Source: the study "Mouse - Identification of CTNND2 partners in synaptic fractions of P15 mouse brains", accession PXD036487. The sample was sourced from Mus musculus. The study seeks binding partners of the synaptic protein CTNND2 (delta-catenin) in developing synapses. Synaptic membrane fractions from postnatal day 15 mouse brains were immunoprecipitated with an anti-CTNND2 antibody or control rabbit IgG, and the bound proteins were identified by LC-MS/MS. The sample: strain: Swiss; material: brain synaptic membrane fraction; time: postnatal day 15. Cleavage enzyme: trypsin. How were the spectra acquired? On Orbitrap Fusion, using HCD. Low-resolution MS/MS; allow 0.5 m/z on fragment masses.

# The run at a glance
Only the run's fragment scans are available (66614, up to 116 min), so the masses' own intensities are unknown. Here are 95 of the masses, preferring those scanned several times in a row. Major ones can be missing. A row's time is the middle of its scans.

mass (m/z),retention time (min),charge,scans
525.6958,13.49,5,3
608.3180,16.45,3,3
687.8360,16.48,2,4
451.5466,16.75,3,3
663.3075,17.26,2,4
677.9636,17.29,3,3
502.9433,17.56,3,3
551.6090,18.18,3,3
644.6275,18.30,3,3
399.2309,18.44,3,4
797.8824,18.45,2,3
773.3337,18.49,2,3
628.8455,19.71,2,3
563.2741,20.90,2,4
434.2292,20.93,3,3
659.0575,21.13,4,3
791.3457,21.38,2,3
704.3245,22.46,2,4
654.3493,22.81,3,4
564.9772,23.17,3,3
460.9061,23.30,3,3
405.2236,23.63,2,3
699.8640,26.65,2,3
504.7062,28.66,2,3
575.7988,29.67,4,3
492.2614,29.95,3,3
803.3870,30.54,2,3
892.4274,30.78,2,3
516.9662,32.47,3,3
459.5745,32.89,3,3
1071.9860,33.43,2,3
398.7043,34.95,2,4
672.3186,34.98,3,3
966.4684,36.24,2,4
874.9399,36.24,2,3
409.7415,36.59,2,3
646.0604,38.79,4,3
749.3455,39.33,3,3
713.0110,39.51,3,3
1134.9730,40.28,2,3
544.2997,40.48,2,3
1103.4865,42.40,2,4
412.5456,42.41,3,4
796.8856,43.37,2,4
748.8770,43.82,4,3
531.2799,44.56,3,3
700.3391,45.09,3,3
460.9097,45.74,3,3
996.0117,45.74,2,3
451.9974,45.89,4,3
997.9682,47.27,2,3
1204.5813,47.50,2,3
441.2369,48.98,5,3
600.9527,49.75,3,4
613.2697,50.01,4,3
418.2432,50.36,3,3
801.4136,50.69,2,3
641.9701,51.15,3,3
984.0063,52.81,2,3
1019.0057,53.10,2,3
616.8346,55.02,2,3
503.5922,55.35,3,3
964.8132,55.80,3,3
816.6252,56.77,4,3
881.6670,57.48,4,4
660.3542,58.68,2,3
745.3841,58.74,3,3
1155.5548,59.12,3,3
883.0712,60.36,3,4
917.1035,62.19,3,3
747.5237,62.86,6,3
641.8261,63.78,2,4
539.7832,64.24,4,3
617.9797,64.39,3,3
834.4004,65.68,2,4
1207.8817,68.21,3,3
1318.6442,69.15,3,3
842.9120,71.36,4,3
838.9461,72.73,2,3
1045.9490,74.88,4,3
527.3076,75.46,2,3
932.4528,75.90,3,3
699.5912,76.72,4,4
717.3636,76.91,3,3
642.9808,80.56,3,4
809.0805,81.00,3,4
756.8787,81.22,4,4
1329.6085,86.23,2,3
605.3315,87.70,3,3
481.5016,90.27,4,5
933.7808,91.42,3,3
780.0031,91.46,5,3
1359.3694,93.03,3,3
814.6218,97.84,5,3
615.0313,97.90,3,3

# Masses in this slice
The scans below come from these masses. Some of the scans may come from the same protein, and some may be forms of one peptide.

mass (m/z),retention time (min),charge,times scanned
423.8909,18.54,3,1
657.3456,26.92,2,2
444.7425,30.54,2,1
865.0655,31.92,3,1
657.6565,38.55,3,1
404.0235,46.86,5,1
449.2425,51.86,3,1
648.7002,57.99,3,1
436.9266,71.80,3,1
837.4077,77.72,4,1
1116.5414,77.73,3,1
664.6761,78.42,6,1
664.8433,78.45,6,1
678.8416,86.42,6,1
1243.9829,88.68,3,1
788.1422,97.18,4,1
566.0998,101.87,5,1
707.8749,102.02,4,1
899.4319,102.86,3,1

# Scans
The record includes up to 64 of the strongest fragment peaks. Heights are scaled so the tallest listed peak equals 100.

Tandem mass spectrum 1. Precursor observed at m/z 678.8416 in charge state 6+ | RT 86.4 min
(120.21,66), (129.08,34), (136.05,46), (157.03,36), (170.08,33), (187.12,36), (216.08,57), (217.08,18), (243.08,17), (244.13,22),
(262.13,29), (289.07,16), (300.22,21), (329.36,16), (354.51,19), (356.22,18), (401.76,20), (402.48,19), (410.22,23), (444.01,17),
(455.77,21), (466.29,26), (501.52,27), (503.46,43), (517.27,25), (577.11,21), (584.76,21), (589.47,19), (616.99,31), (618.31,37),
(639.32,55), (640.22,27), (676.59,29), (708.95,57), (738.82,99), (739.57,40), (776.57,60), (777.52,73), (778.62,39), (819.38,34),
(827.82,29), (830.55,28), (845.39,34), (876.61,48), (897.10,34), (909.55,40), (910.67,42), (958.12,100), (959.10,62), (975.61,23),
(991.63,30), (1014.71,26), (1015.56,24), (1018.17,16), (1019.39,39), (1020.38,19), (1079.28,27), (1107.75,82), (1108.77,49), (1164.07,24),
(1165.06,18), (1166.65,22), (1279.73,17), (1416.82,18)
Peak annotations: y2 at 262.13, y4 at 503.46, y5 at 618.31, y7 at 909.55, y9 at 1166.65, y10 at 1279.73, y11 at 1416.82, y11^2+ at 708.95, y12^2+ at 777.52, y14^2+ at 876.61, y15^2+ at 958.12, y16^2+ at 1014.71, y17^2+ at 1079.28, y18^2+ at 1107.75, y18^3+ at 738.82, y19^2+ at 1164.07, y19^3+ at 776.57, y22^3+ at 897.10, b4 at 577.11, b4^2+ at 289.07, b6 at 819.38, b6^2+ at 410.22, b8 at 1019.39, b11^2+ at 616.99, y1-H2O at 157.03, y2-H2O at 244.13, immonium F at 120.21, immonium Y at 136.05, b8 13C at 1020.38
Putative peptide: YRQENQEAVGGFFSQIGELYVVHHLWAYKDLQSR
Estimated confidence: 99%
Source protein: Protein NipSnap homolog 1 (Nipsnap1, O55125)

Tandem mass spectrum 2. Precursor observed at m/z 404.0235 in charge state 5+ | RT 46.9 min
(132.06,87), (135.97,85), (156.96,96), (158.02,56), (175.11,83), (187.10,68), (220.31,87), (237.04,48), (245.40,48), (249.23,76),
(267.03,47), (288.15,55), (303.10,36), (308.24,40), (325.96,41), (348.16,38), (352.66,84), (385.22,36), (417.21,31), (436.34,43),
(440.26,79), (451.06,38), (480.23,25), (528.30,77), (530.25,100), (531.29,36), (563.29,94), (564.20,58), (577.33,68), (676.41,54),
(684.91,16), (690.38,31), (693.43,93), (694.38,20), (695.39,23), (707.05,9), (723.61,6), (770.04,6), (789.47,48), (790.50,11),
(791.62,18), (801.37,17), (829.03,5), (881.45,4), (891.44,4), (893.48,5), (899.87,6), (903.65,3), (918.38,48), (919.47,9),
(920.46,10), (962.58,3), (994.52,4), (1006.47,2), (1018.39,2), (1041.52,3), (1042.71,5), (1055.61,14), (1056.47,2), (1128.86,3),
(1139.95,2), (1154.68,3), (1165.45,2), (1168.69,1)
Peak annotations: y1 at 175.11, y2 at 303.10, y3 at 440.26, y4 at 577.33, y5 at 690.38, y6 at 789.47, y7 at 918.38, y8 at 1055.61, y8^2+ at 528.30, y8^3+ at 352.66, y9 at 1154.68, y11^2+ at 684.91, b3 at 308.24, b4 at 436.34, y6 13C at 790.50, y7 13C at 919.47, y8 13C at 1056.47
Putative peptide: AVHQVLDVVHEVLHHQR
Estimated confidence: 99%
Source protein: Kalirin (Kalrn, A2CG49)

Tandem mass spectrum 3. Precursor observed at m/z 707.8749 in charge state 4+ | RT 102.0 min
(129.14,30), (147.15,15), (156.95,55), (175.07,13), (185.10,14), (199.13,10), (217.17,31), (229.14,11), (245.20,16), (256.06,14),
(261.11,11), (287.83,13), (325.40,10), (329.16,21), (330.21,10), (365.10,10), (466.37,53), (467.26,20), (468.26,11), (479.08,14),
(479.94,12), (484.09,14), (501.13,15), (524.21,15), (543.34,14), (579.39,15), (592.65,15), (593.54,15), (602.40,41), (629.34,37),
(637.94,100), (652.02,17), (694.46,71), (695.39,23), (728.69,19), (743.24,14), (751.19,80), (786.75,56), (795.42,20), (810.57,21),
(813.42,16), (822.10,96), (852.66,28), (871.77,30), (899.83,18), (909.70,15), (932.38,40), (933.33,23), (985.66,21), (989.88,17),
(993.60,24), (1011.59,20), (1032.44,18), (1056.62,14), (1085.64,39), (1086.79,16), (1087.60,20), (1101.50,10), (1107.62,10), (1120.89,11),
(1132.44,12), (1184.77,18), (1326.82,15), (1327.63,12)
Peak annotations: y1 at 175.07, y3 at 329.16, y4 at 466.37, y7 at 795.42, y8 at 932.38, y10 at 1132.44, y11^2+ at 602.40, y12^2+ at 637.94, y13^2+ at 694.46, y14^2+ at 751.19, y14^3+ at 501.13, y15^2+ at 786.75, y16^2+ at 822.10, y17^2+ at 871.77, y19^2+ at 993.60, y21^3+ at 743.24, b9^2+ at 479.08, b10 at 1085.64, b10^2+ at 543.34, b11 at 1184.77, b13 or b26^2+ at 1326.82, y4 13C at 467.26, y8 13C at 933.33, b10 13C at 1086.79
Putative peptide: VKGSLDQLDEVAALIAATVHDVDHPGR picked at isotope +2
Estimated confidence: 99%
Source protein: High affinity cAMP-specific and IBMX-insensitive 3',5'-cyclic phosphodiesterase 8B (Pde8b, E9Q4S1)

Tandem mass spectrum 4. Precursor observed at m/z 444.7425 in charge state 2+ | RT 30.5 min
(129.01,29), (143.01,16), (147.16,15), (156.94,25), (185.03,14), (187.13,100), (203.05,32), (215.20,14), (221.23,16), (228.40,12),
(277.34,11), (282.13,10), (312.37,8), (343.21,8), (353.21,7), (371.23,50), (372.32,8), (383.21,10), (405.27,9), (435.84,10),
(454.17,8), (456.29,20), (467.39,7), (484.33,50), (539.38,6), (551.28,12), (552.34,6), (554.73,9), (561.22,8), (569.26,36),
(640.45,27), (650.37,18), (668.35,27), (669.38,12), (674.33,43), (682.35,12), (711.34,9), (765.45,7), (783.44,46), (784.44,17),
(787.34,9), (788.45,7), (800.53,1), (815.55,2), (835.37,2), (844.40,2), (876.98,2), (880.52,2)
Peak annotations: y2 at 221.23, y4 at 405.27, y6 at 674.33, y7 at 787.34, b2 at 215.20, b3 at 371.23, b4 at 484.33, b6 at 668.35, b7 at 783.44, y2-H2O at 203.05, b3-H2O at 353.21, b4-NH3 at 467.39, b6-H2O at 650.37, b7-H2O at 765.45, a2 at 187.13, a3 at 343.21, a4 at 456.29, a6 at 640.45, precursor-H2O^2+ at 435.84, b3 13C at 372.32, b6 13C at 669.38, b7 13C at 784.44
Putative peptide: TLRLPSDS
Estimated confidence: 99%
Source protein: High affinity cAMP-specific and IBMX-insensitive 3',5'-cyclic phosphodiesterase 8B (Pde8b, E9Q4S1)

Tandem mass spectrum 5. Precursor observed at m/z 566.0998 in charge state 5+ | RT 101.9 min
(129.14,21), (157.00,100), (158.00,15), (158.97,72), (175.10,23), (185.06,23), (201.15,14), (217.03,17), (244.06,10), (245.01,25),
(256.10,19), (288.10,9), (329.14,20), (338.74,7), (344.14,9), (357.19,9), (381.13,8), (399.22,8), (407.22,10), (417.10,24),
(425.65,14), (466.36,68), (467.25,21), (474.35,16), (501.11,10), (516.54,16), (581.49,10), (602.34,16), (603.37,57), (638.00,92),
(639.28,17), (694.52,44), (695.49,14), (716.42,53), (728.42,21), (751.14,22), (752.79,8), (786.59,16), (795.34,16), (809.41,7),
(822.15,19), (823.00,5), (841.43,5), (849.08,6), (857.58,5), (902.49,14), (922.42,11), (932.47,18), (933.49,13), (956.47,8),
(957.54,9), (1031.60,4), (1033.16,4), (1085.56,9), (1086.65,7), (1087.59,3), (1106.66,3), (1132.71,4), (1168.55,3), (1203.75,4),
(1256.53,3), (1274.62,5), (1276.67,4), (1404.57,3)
Peak annotations: y1 at 175.10, y3 at 329.14, y4 at 466.36, y7 at 795.34, y8 at 932.47, y9 at 1031.60, y9^2+ at 516.54, y10 at 1132.71, y11 at 1203.75, y11^2+ at 602.34, y12 at 1274.62, y12^2+ at 638.00, y13^2+ at 694.52, y14^2+ at 751.14, y14^3+ at 501.11, y15^2+ at 786.59, y16^2+ at 822.15, b7 at 728.42, b8 at 841.43, b9 at 956.47, b10 at 1085.56, b21^3+ at 716.42, y1-H2O at 157.00, y12-H2O at 1256.53, y4 13C at 467.25, y8 13C at 933.49, b10 13C at 1086.65
Putative peptide: VKGSLDQLDEVAALIAATVHDVDHPGR
Estimated confidence: 99%
Source protein: High affinity cAMP-specific and IBMX-insensitive 3',5'-cyclic phosphodiesterase 8B (Pde8b, E9Q4S1)

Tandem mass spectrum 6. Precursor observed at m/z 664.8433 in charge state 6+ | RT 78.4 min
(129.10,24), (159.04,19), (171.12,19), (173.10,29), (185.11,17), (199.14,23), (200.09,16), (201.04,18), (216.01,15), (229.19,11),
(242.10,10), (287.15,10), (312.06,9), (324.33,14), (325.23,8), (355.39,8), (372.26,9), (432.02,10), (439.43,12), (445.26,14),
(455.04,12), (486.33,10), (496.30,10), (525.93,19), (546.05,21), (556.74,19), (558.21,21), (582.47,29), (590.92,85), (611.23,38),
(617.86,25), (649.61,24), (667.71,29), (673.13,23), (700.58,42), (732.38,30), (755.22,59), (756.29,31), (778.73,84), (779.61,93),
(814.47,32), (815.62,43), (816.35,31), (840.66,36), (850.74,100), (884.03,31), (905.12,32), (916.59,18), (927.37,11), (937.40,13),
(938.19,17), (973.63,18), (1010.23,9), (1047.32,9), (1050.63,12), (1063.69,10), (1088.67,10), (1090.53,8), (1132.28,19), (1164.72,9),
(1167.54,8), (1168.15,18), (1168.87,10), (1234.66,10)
Peak annotations: y3 at 445.26, y10^2+ at 590.92, y15^2+ at 840.66, y16^2+ at 905.12, y17^2+ at 973.63, y19^2+ at 1088.67, y20^2+ at 1132.28, y20^3+ at 755.22, y21^2+ at 1167.54, y21^3+ at 778.73, y23^3+ at 850.74, y25^3+ at 916.59, b2 at 173.10, b3 at 287.15, b9 at 937.40, b10 at 1050.63, b10^2+ at 525.93, b11^2+ at 582.47, b12 at 1234.66, b12^2+ at 617.86, b13^2+ at 667.71
Putative peptide: ATNPSEHTVILAVVSQASDDHEEASVLPLLHAGFNRR picked at isotope +3
Estimated confidence: 98%
Source protein: High affinity cAMP-specific and IBMX-insensitive 3',5'-cyclic phosphodiesterase 8B (Pde8b, E9Q4S1)

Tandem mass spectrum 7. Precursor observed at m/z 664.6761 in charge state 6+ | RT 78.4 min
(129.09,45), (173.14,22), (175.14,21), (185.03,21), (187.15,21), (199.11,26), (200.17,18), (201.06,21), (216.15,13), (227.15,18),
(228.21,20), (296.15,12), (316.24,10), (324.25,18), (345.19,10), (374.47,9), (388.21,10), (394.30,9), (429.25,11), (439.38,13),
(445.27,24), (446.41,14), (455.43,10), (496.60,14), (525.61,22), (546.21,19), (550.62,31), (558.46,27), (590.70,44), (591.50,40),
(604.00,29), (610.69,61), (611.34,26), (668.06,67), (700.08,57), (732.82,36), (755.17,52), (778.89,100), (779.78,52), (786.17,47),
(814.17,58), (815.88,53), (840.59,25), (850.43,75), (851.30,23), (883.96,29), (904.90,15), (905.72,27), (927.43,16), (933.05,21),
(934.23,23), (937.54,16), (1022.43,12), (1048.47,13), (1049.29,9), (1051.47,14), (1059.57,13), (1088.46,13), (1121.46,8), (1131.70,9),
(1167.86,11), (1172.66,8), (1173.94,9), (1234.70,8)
Peak annotations: y1 at 175.14, y3 at 445.27, y7^2+ at 429.25, y19^2+ at 1088.46, y20^3+ at 755.17, y21^2+ at 1167.86, y21^3+ at 778.89, y23^3+ at 850.43, b2 at 173.14, b9 at 937.54, b12 at 1234.70
Putative peptide: ATNPSEHTVILAVVSQASDDHEEASVLPLLHAGFNRR picked at isotope +2
Estimated confidence: 85%
Source protein: High affinity cAMP-specific and IBMX-insensitive 3',5'-cyclic phosphodiesterase 8B (Pde8b, E9Q4S1)

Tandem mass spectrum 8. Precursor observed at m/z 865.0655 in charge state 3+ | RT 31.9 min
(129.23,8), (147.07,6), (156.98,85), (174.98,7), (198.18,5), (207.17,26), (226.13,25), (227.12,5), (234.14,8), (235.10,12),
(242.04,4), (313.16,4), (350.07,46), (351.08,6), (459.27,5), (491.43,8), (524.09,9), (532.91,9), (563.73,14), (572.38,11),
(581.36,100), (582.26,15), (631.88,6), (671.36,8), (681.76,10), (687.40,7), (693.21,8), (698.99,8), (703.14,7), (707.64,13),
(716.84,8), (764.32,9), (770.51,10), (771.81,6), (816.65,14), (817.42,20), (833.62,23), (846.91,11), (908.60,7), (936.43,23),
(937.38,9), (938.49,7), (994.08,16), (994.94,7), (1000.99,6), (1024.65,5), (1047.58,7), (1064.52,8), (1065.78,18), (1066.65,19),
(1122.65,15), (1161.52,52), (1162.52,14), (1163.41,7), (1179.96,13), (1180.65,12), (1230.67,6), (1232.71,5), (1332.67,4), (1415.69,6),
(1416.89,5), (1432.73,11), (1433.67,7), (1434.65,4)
Peak annotations: y1 at 147.07, y2 at 234.14, y4 at 491.43, y7 at 764.32, y9 at 936.43, y10 at 1064.52, y10^2+ at 532.91, y11 at 1161.52, y11^2+ at 581.36, y12^2+ at 631.88, y19^2+ at 994.08, y21^2+ at 1065.78, y22^2+ at 1122.65, y23^2+ at 1179.96, b2 at 235.10, b3 at 350.07, b12 at 1230.67, b14 at 1432.73, b14^2+ at 716.84, b23^2+ at 1180.65, b24^3+ at 816.65, b14-NH3 at 1415.69, a2 at 207.17, b3 13C at 351.08, y9 13C at 937.38, y11 13C at 1162.52, b14-NH3 13C at 1416.89, b14 13C at 1433.67
Putative peptide: SFDLGSPKPGDETTPQGDSADEKSK
Estimated confidence: 99%
Source protein: Kalirin (Kalrn, A2CG49)

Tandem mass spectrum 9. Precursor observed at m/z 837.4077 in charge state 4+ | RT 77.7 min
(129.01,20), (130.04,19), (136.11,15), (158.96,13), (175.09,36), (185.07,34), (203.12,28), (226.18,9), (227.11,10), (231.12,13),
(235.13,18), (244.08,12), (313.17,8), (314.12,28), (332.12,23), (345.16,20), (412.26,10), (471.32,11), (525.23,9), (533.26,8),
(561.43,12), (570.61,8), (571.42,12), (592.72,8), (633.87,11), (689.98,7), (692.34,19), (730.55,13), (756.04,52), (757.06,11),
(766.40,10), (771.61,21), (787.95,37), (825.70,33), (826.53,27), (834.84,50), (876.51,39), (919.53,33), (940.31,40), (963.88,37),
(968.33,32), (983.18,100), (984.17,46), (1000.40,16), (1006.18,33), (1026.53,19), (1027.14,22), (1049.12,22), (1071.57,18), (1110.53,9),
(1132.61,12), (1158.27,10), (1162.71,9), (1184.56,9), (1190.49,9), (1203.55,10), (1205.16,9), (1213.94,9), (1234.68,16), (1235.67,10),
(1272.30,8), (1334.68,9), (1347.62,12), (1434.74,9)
Peak annotations: y1 at 175.09, y3 at 345.16, y6 at 692.34, y9 at 919.53, y14 at 1434.74, y16^2+ at 834.84, y27^3+ at 968.33, y28^3+ at 1006.18, y29^3+ at 1049.12, b2 at 203.12, b3 at 332.12, y23-H2O^2+ at 1205.16, b2-H2O at 185.07, b3-H2O at 314.12, immonium Y at 136.11
Putative peptide: TTELYSPQLGTKDEDPHTSDLVGGLMTDGLR
Estimated confidence: 90%
Source protein: High affinity cAMP-specific and IBMX-insensitive 3',5'-cyclic phosphodiesterase 8B (Pde8b, E9Q4S1)

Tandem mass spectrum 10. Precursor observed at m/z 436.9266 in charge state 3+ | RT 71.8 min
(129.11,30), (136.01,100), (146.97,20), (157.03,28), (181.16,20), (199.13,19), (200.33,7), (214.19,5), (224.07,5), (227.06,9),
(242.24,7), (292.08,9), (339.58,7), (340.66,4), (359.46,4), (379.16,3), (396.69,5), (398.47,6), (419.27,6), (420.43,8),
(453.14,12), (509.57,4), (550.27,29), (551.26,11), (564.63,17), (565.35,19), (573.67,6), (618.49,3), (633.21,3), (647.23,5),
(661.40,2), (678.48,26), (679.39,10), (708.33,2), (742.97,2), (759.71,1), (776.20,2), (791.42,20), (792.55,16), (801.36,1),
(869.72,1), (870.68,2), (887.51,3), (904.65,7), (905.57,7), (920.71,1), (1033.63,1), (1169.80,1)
Peak annotations: y4 at 550.27, y5 at 678.48, y5^2+ at 339.58, y5^3+ at 227.06, y6 at 791.42, y6^2+ at 396.69, y7 at 904.65, y7^2+ at 453.14, y8^2+ at 509.57, b2 at 292.08, y1-H2O at 157.03, y5-NH3 at 661.40, y7-NH3 at 887.51, y9-H2O^2+ or y9-NH3^2+ at 564.63, immonium Y at 136.01, y4 13C at 551.26, y5 13C at 679.39
Putative peptide: YQLLLKDFLR
Estimated confidence: 99%
Source protein: Kalirin (Kalrn, A2CG49)

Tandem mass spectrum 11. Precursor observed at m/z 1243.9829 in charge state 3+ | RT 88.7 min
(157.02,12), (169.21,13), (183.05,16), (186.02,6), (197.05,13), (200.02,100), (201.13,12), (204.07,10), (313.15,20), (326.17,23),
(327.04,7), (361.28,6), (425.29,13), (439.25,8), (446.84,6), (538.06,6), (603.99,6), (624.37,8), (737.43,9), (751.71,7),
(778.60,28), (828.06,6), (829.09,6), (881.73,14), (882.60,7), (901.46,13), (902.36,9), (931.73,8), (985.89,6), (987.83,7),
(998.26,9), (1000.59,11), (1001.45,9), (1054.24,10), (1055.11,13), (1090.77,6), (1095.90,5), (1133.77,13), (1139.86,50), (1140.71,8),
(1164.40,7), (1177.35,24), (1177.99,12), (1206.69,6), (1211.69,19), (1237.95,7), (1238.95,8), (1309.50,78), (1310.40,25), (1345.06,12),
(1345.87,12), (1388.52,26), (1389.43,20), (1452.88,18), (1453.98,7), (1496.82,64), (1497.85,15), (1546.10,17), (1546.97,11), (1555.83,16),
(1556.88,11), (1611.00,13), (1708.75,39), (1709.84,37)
Peak annotations: y3 at 361.28, y23^2+ at 1211.69, y25^2+ at 1309.50, y26^2+ at 1345.06, y27^2+ at 1388.52, y29^2+ at 1496.82, y30^2+ at 1546.10, y31^2+ at 1611.00, y33^2+ at 1708.75, y33^3+ at 1139.86, b2 at 200.02, b3 at 313.15, b7 at 737.43, b2-NH3 at 183.05, y1-H2O or b3^2+ at 157.02, y19^2+ or y29^3+ at 998.26, precursor-H2O^3+ at 1237.95
Putative peptide: AQIPVEVSESAPVGTRIPLEVPVDEDVGAN(+0.98)GLQSVR picked at isotope +1
Estimated confidence: 80%
Other contenders: AQIPVEVSESAPVGTRIPLEVPVDEDVGANGLQ(+0.98)SVR picked at isotope +1, probability 5%
Source protein: Protocadherin-8 (Pcdh8, Q7TSK3)

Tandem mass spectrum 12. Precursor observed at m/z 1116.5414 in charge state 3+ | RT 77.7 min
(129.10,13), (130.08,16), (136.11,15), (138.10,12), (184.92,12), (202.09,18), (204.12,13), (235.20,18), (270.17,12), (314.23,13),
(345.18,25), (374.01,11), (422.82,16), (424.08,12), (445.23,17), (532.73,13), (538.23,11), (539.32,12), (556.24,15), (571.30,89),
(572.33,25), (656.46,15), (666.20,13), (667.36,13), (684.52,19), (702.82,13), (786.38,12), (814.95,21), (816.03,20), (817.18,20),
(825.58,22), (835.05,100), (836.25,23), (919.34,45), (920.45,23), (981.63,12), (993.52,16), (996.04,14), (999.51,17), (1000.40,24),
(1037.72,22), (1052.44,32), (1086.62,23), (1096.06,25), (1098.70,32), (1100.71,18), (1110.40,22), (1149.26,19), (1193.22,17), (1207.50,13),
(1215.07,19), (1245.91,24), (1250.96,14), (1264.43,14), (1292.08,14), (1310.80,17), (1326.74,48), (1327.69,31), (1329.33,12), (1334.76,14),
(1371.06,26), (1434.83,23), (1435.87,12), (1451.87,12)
Peak annotations: y3 at 345.18, y9 at 919.34, y15^2+ at 786.38, y16^2+ at 835.05, y25^2+ at 1326.74, y27^2+ at 1451.87, b4 at 445.23, b22^2+ at 1215.07, y2-H2O at 270.17, b3-H2O at 314.23, y13^2+ or a6 at 667.36, y14 or b13 at 1434.83, precursor-H2O^3+ at 1110.40, immonium Y at 136.11
Putative peptide: TTELYSPQLGTKDEDPHTSDLVGGLMTDGLR picked at isotope +1
Estimated confidence: 90%
Source protein: High affinity cAMP-specific and IBMX-insensitive 3',5'-cyclic phosphodiesterase 8B (Pde8b, E9Q4S1)

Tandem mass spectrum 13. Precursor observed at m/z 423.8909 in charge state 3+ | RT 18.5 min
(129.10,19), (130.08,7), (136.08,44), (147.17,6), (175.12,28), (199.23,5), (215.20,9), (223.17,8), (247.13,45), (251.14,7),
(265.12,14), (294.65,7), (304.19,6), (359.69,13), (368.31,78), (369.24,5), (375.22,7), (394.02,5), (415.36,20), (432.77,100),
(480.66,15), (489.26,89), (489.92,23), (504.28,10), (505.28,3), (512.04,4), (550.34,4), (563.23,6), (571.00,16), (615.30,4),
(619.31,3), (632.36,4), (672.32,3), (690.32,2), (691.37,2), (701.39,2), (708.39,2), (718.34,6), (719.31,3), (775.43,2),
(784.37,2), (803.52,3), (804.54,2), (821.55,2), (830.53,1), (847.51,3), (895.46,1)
Peak annotations: y1 at 175.12, y2 at 304.19, y4^2+ at 294.65, y5^2+ at 368.31, y6^2+ at 432.77, y7^2+ at 489.26, y8^2+ at 571.00, y3-NH3 at 415.36, a2 at 265.12, y5-NH3^2+ or y5-H2O^2+ at 359.69, y7-H2O^2+ or y7-NH3^2+ at 480.66, immonium Y at 136.08
Putative peptide: EYLEFRKER
Estimated confidence: 99%
Source protein: Protein NipSnap homolog 1 (Nipsnap1, O55125)

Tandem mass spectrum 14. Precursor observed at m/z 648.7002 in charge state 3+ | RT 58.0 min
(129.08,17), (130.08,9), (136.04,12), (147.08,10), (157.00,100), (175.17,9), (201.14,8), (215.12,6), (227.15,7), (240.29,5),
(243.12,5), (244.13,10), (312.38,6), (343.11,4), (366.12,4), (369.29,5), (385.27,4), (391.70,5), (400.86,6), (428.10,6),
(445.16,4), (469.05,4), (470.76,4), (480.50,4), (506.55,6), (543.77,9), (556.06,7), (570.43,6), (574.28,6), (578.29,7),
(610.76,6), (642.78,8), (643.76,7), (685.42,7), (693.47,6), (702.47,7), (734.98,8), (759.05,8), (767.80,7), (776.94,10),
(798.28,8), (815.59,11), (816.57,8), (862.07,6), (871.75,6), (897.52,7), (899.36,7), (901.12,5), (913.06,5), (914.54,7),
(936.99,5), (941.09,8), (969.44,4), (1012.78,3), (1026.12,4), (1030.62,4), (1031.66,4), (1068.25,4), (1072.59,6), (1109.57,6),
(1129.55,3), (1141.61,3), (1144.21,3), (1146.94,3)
Peak annotations: y1 at 147.08, y6 at 702.47, y7 at 815.59, y8 at 914.54, b9 at 1030.62, b10 at 1129.55, y1-H2O or b2^2+ at 129.08, precursor-H2O^3+ at 642.78
Putative peptide: KQVEEALTMVIQADKIK
Estimated confidence: 99%
Source protein: Janus kinase and microtubule-interacting protein 3 (Jakmip3, Q5DTN8)

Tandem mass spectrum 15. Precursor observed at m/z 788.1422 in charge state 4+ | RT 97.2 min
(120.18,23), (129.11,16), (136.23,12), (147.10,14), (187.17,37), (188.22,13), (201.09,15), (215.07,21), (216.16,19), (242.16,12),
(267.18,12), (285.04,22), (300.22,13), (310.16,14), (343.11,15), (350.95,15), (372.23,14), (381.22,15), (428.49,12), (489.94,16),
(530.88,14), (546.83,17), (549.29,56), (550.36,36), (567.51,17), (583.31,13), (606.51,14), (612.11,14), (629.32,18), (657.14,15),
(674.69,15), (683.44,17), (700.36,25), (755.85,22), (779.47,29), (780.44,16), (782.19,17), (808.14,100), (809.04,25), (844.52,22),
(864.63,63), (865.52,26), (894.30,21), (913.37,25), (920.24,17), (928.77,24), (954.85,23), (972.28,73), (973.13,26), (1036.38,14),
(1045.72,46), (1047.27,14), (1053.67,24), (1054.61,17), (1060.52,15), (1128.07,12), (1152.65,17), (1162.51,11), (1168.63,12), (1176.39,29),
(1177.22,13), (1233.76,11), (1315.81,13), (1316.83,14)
Peak annotations: y1 at 147.10, y2 at 310.16, y3 at 381.22, y8 at 1053.67, y9 at 1152.65, y10 at 1315.81, y12^2+ at 779.47, y13^2+ at 808.14, y14^2+ at 864.63, y15^2+ at 928.77, y16^2+ at 972.28, y17^2+ at 1045.72, y20^2+ at 1176.39, b3 at 372.23, b5 at 629.32, b6 at 700.36, b9 at 913.37, b10 at 1060.52, y4-H2O at 549.29, immonium F at 120.18, immonium Y at 136.23, y8 13C at 1054.61
Putative peptide: QENQEAVGGFFSQIGELYVVHHLWAYK
Estimated confidence: 99%
Source protein: Protein NipSnap homolog 1 (Nipsnap1, O55125)

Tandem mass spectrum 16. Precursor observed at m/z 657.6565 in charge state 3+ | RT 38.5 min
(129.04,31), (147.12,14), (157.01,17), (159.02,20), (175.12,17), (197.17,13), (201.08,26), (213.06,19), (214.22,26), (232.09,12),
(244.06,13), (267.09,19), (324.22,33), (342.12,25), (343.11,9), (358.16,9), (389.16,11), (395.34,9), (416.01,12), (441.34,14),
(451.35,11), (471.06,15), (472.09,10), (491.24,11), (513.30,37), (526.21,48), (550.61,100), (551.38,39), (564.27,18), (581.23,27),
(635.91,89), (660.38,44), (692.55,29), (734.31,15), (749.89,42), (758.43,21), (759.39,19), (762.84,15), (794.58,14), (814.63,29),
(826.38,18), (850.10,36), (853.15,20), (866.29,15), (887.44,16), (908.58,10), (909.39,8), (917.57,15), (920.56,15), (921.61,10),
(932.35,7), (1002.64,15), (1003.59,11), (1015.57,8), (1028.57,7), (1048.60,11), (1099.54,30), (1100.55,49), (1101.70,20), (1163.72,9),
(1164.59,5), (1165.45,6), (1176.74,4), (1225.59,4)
Peak annotations: y1 at 175.12, y3 at 451.35, y4 at 564.27, y7 at 920.56, y8 at 1048.60, y9 at 1163.72, y14^2+ at 853.15, y15^2+ at 917.57, b2 at 267.09, b9^2+ at 526.21, b10 at 1165.45, b14^3+ at 550.61, y1-H2O at 157.01, y5-NH3 at 660.38, y13-H2O^2+ at 794.58, y15-H2O^2+ at 908.58, a5 at 581.23, y7 13C at 921.61, y9 13C at 1164.59
Putative peptide: HEVQDAKDQNELLEFR
Estimated confidence: 90%
Source protein: Janus kinase and microtubule-interacting protein 3 (Jakmip3, Q5DTN8)

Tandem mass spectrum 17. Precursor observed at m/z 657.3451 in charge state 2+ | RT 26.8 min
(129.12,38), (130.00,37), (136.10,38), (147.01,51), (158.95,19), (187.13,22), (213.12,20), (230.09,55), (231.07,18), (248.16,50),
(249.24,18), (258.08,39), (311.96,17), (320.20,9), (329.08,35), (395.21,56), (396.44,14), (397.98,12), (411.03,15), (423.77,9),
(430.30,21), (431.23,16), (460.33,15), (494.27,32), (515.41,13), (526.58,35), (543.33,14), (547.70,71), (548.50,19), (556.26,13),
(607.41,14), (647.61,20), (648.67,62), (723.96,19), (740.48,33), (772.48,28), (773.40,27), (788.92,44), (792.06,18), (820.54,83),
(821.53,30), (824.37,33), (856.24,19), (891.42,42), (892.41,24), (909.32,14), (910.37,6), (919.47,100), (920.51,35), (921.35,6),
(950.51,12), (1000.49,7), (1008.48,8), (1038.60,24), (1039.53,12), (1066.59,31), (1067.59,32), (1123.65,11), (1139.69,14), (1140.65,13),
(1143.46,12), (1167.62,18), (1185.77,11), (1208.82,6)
Peak annotations: y1 at 147.01, y2 at 248.16, y3 at 395.21, y4 at 494.27, b7 at 820.54, b8 at 919.47, b8^2+ at 460.33, b9 at 1066.59, b10 at 1167.62, a1 at 129.12, y5-H2O^2+ or b6-H2O^2+ at 320.20, precursor-H2O^2+ at 648.67, immonium Y at 136.10, b7 13C at 821.53, b8 13C at 920.51
Putative peptide: RLSGNEYVFTK
Estimated confidence: 80%
Source protein: High affinity cAMP-specific and IBMX-insensitive 3',5'-cyclic phosphodiesterase 8B (Pde8b, E9Q4S1), if the peptide is right

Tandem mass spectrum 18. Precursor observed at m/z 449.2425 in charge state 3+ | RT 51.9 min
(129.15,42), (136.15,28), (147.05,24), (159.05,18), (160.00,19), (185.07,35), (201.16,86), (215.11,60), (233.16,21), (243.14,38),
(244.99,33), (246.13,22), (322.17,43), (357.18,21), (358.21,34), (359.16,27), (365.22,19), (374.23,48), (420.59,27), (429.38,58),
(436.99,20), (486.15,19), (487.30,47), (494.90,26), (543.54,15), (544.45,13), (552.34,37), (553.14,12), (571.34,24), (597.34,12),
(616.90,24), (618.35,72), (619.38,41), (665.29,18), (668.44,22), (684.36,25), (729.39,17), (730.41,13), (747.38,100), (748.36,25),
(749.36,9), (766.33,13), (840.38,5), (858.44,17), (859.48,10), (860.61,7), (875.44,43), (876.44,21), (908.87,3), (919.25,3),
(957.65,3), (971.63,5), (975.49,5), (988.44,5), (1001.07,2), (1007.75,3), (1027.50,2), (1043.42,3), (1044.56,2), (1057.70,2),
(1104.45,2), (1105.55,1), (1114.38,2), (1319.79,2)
Peak annotations: y1 at 147.05, y3 at 374.23, y4 at 487.30, y5 at 618.35, y6 at 747.38, y7 at 875.44, y8 at 988.44, y8^2+ at 494.90, y9^2+ at 552.34, y10^2+ at 616.90, b2 at 243.14, b3 at 358.21, b9 at 1043.42, y1-H2O at 129.15, y3-NH3 at 357.18, y6-H2O at 729.39, y7-NH3 at 858.44, y8-NH3 at 971.63, a2 at 215.11, y6 13C at 748.36, y7-NH3 13C at 859.48, y7 13C at 876.44, b9 13C at 1044.56
Putative peptide: LEDLQEMLARK
Estimated confidence: 99%
Source protein: Kalirin (Kalrn, A2CG49)

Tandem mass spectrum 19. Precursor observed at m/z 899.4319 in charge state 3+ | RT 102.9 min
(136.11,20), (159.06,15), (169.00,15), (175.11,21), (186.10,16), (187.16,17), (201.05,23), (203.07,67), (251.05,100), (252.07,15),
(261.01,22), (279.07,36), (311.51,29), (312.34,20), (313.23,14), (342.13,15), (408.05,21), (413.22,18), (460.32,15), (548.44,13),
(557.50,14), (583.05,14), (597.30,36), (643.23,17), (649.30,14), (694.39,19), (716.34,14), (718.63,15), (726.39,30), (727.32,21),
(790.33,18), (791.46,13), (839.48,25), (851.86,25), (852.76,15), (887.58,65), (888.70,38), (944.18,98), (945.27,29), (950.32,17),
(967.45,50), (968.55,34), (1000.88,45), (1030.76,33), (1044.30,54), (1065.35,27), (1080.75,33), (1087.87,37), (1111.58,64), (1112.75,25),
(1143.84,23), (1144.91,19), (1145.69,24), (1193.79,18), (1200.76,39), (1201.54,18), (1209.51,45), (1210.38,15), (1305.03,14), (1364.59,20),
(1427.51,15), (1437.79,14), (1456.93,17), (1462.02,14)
Peak annotations: y1 at 175.11, y4 at 460.32, y5 at 597.30, y6 at 726.39, y7 at 839.48, y8 at 967.45, y9 at 1080.75, y10 at 1193.79, y14^2+ at 851.86, y15^2+ at 887.58, y16^2+ at 944.18, y17^2+ at 1000.88, y18^2+ at 1044.30, y19^2+ at 1087.87, y21^2+ at 1209.51, b2 at 279.07, b3 at 408.05, a2 at 251.05, immonium Y at 136.11, y8 13C at 968.55
Putative peptide: FMENSSIIACYNELIQIEHGEVR picked at isotope +1
Estimated confidence: 90%
Other contenders: FMENSSIIACYN(+0.98)ELIQIEHGEVR, probability 5%
The 1 Da shift has two readings: isotope or deamidation.
Source protein: High affinity cAMP-specific and IBMX-insensitive 3',5'-cyclic phosphodiesterase 8B (Pde8b, E9Q4S1)

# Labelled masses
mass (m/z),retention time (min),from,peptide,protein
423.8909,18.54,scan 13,EYLEFRKER,Nipsnap1
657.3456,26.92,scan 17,RLSGNEYVFTK (uncertain),"Pde8b, if the peptide is right"
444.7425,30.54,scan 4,TLRLPSDS,Pde8b
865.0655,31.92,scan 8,SFDLGSPKPGDETTPQGDSADEKSK,Kalrn
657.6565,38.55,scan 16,HEVQDAKDQNELLEFR,Jakmip3
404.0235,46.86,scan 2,AVHQVLDVVHEVLHHQR,Kalrn
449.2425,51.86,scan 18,LEDLQEMLARK,Kalrn
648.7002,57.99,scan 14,KQVEEALTMVIQADKIK,Jakmip3
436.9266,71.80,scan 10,YQLLLKDFLR,Kalrn
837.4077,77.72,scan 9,TTELYSPQLGTKDEDPHTSDLVGGLMTDGLR,Pde8b
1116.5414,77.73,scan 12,TTELYSPQLGTKDEDPHTSDLVGGLMTDGLR picked at isotope +1,Pde8b
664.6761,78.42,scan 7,ATNPSEHTVILAVVSQASDDHEEASVLPLLHAGFNRR picked at isotope +2,Pde8b
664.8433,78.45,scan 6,ATNPSEHTVILAVVSQASDDHEEASVLPLLHAGFNRR picked at isotope +3,Pde8b
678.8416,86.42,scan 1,YRQENQEAVGGFFSQIGELYVVHHLWAYKDLQSR,Nipsnap1
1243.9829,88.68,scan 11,AQIPVEVSESAPVGTRIPLEVPVDEDVGAN(+0.98)GLQSVR picked at isotope +1 (uncertain),Pcdh8
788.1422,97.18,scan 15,QENQEAVGGFFSQIGELYVVHHLWAYK,Nipsnap1
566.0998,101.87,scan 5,VKGSLDQLDEVAALIAATVHDVDHPGR,Pde8b
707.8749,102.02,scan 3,VKGSLDQLDEVAALIAATVHDVDHPGR picked at isotope +2,Pde8b
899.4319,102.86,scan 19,FMENSSIIACYNELIQIEHGEVR picked at isotope +1,Pde8b

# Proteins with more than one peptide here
- Scans 1, 13 and 15: 3 peptides of Protein NipSnap homolog 1 (Nipsnap1, O55125). These scans cover residues 147-155 and 210-243 of its 284 residues.
- Scans 2, 8, 10 and 18: 4 peptides of Kalirin (Kalrn, A2CG49). These scans cover residues 186-196, 485-501, 1771-1795 and 2037-2046 of its 2964 residues.
- Scans 3, 4, 5, 6, 7, 9, 12 and 19: 5 peptides of High affinity cAMP-specific and IBMX-insensitive 3',5'-cyclic phosphodiesterase 8B (Pde8b, E9Q4S1). These scans cover residues 181-240, 464-494, 616-642 and 858-865 of its 865 residues. Scan 17 may belong here too.
- Scans 14 and 16: 2 peptides of Janus kinase and microtubule-interacting protein 3 (Jakmip3, Q5DTN8). These scans cover residues 166-182 and 596-611 of its 844 residues.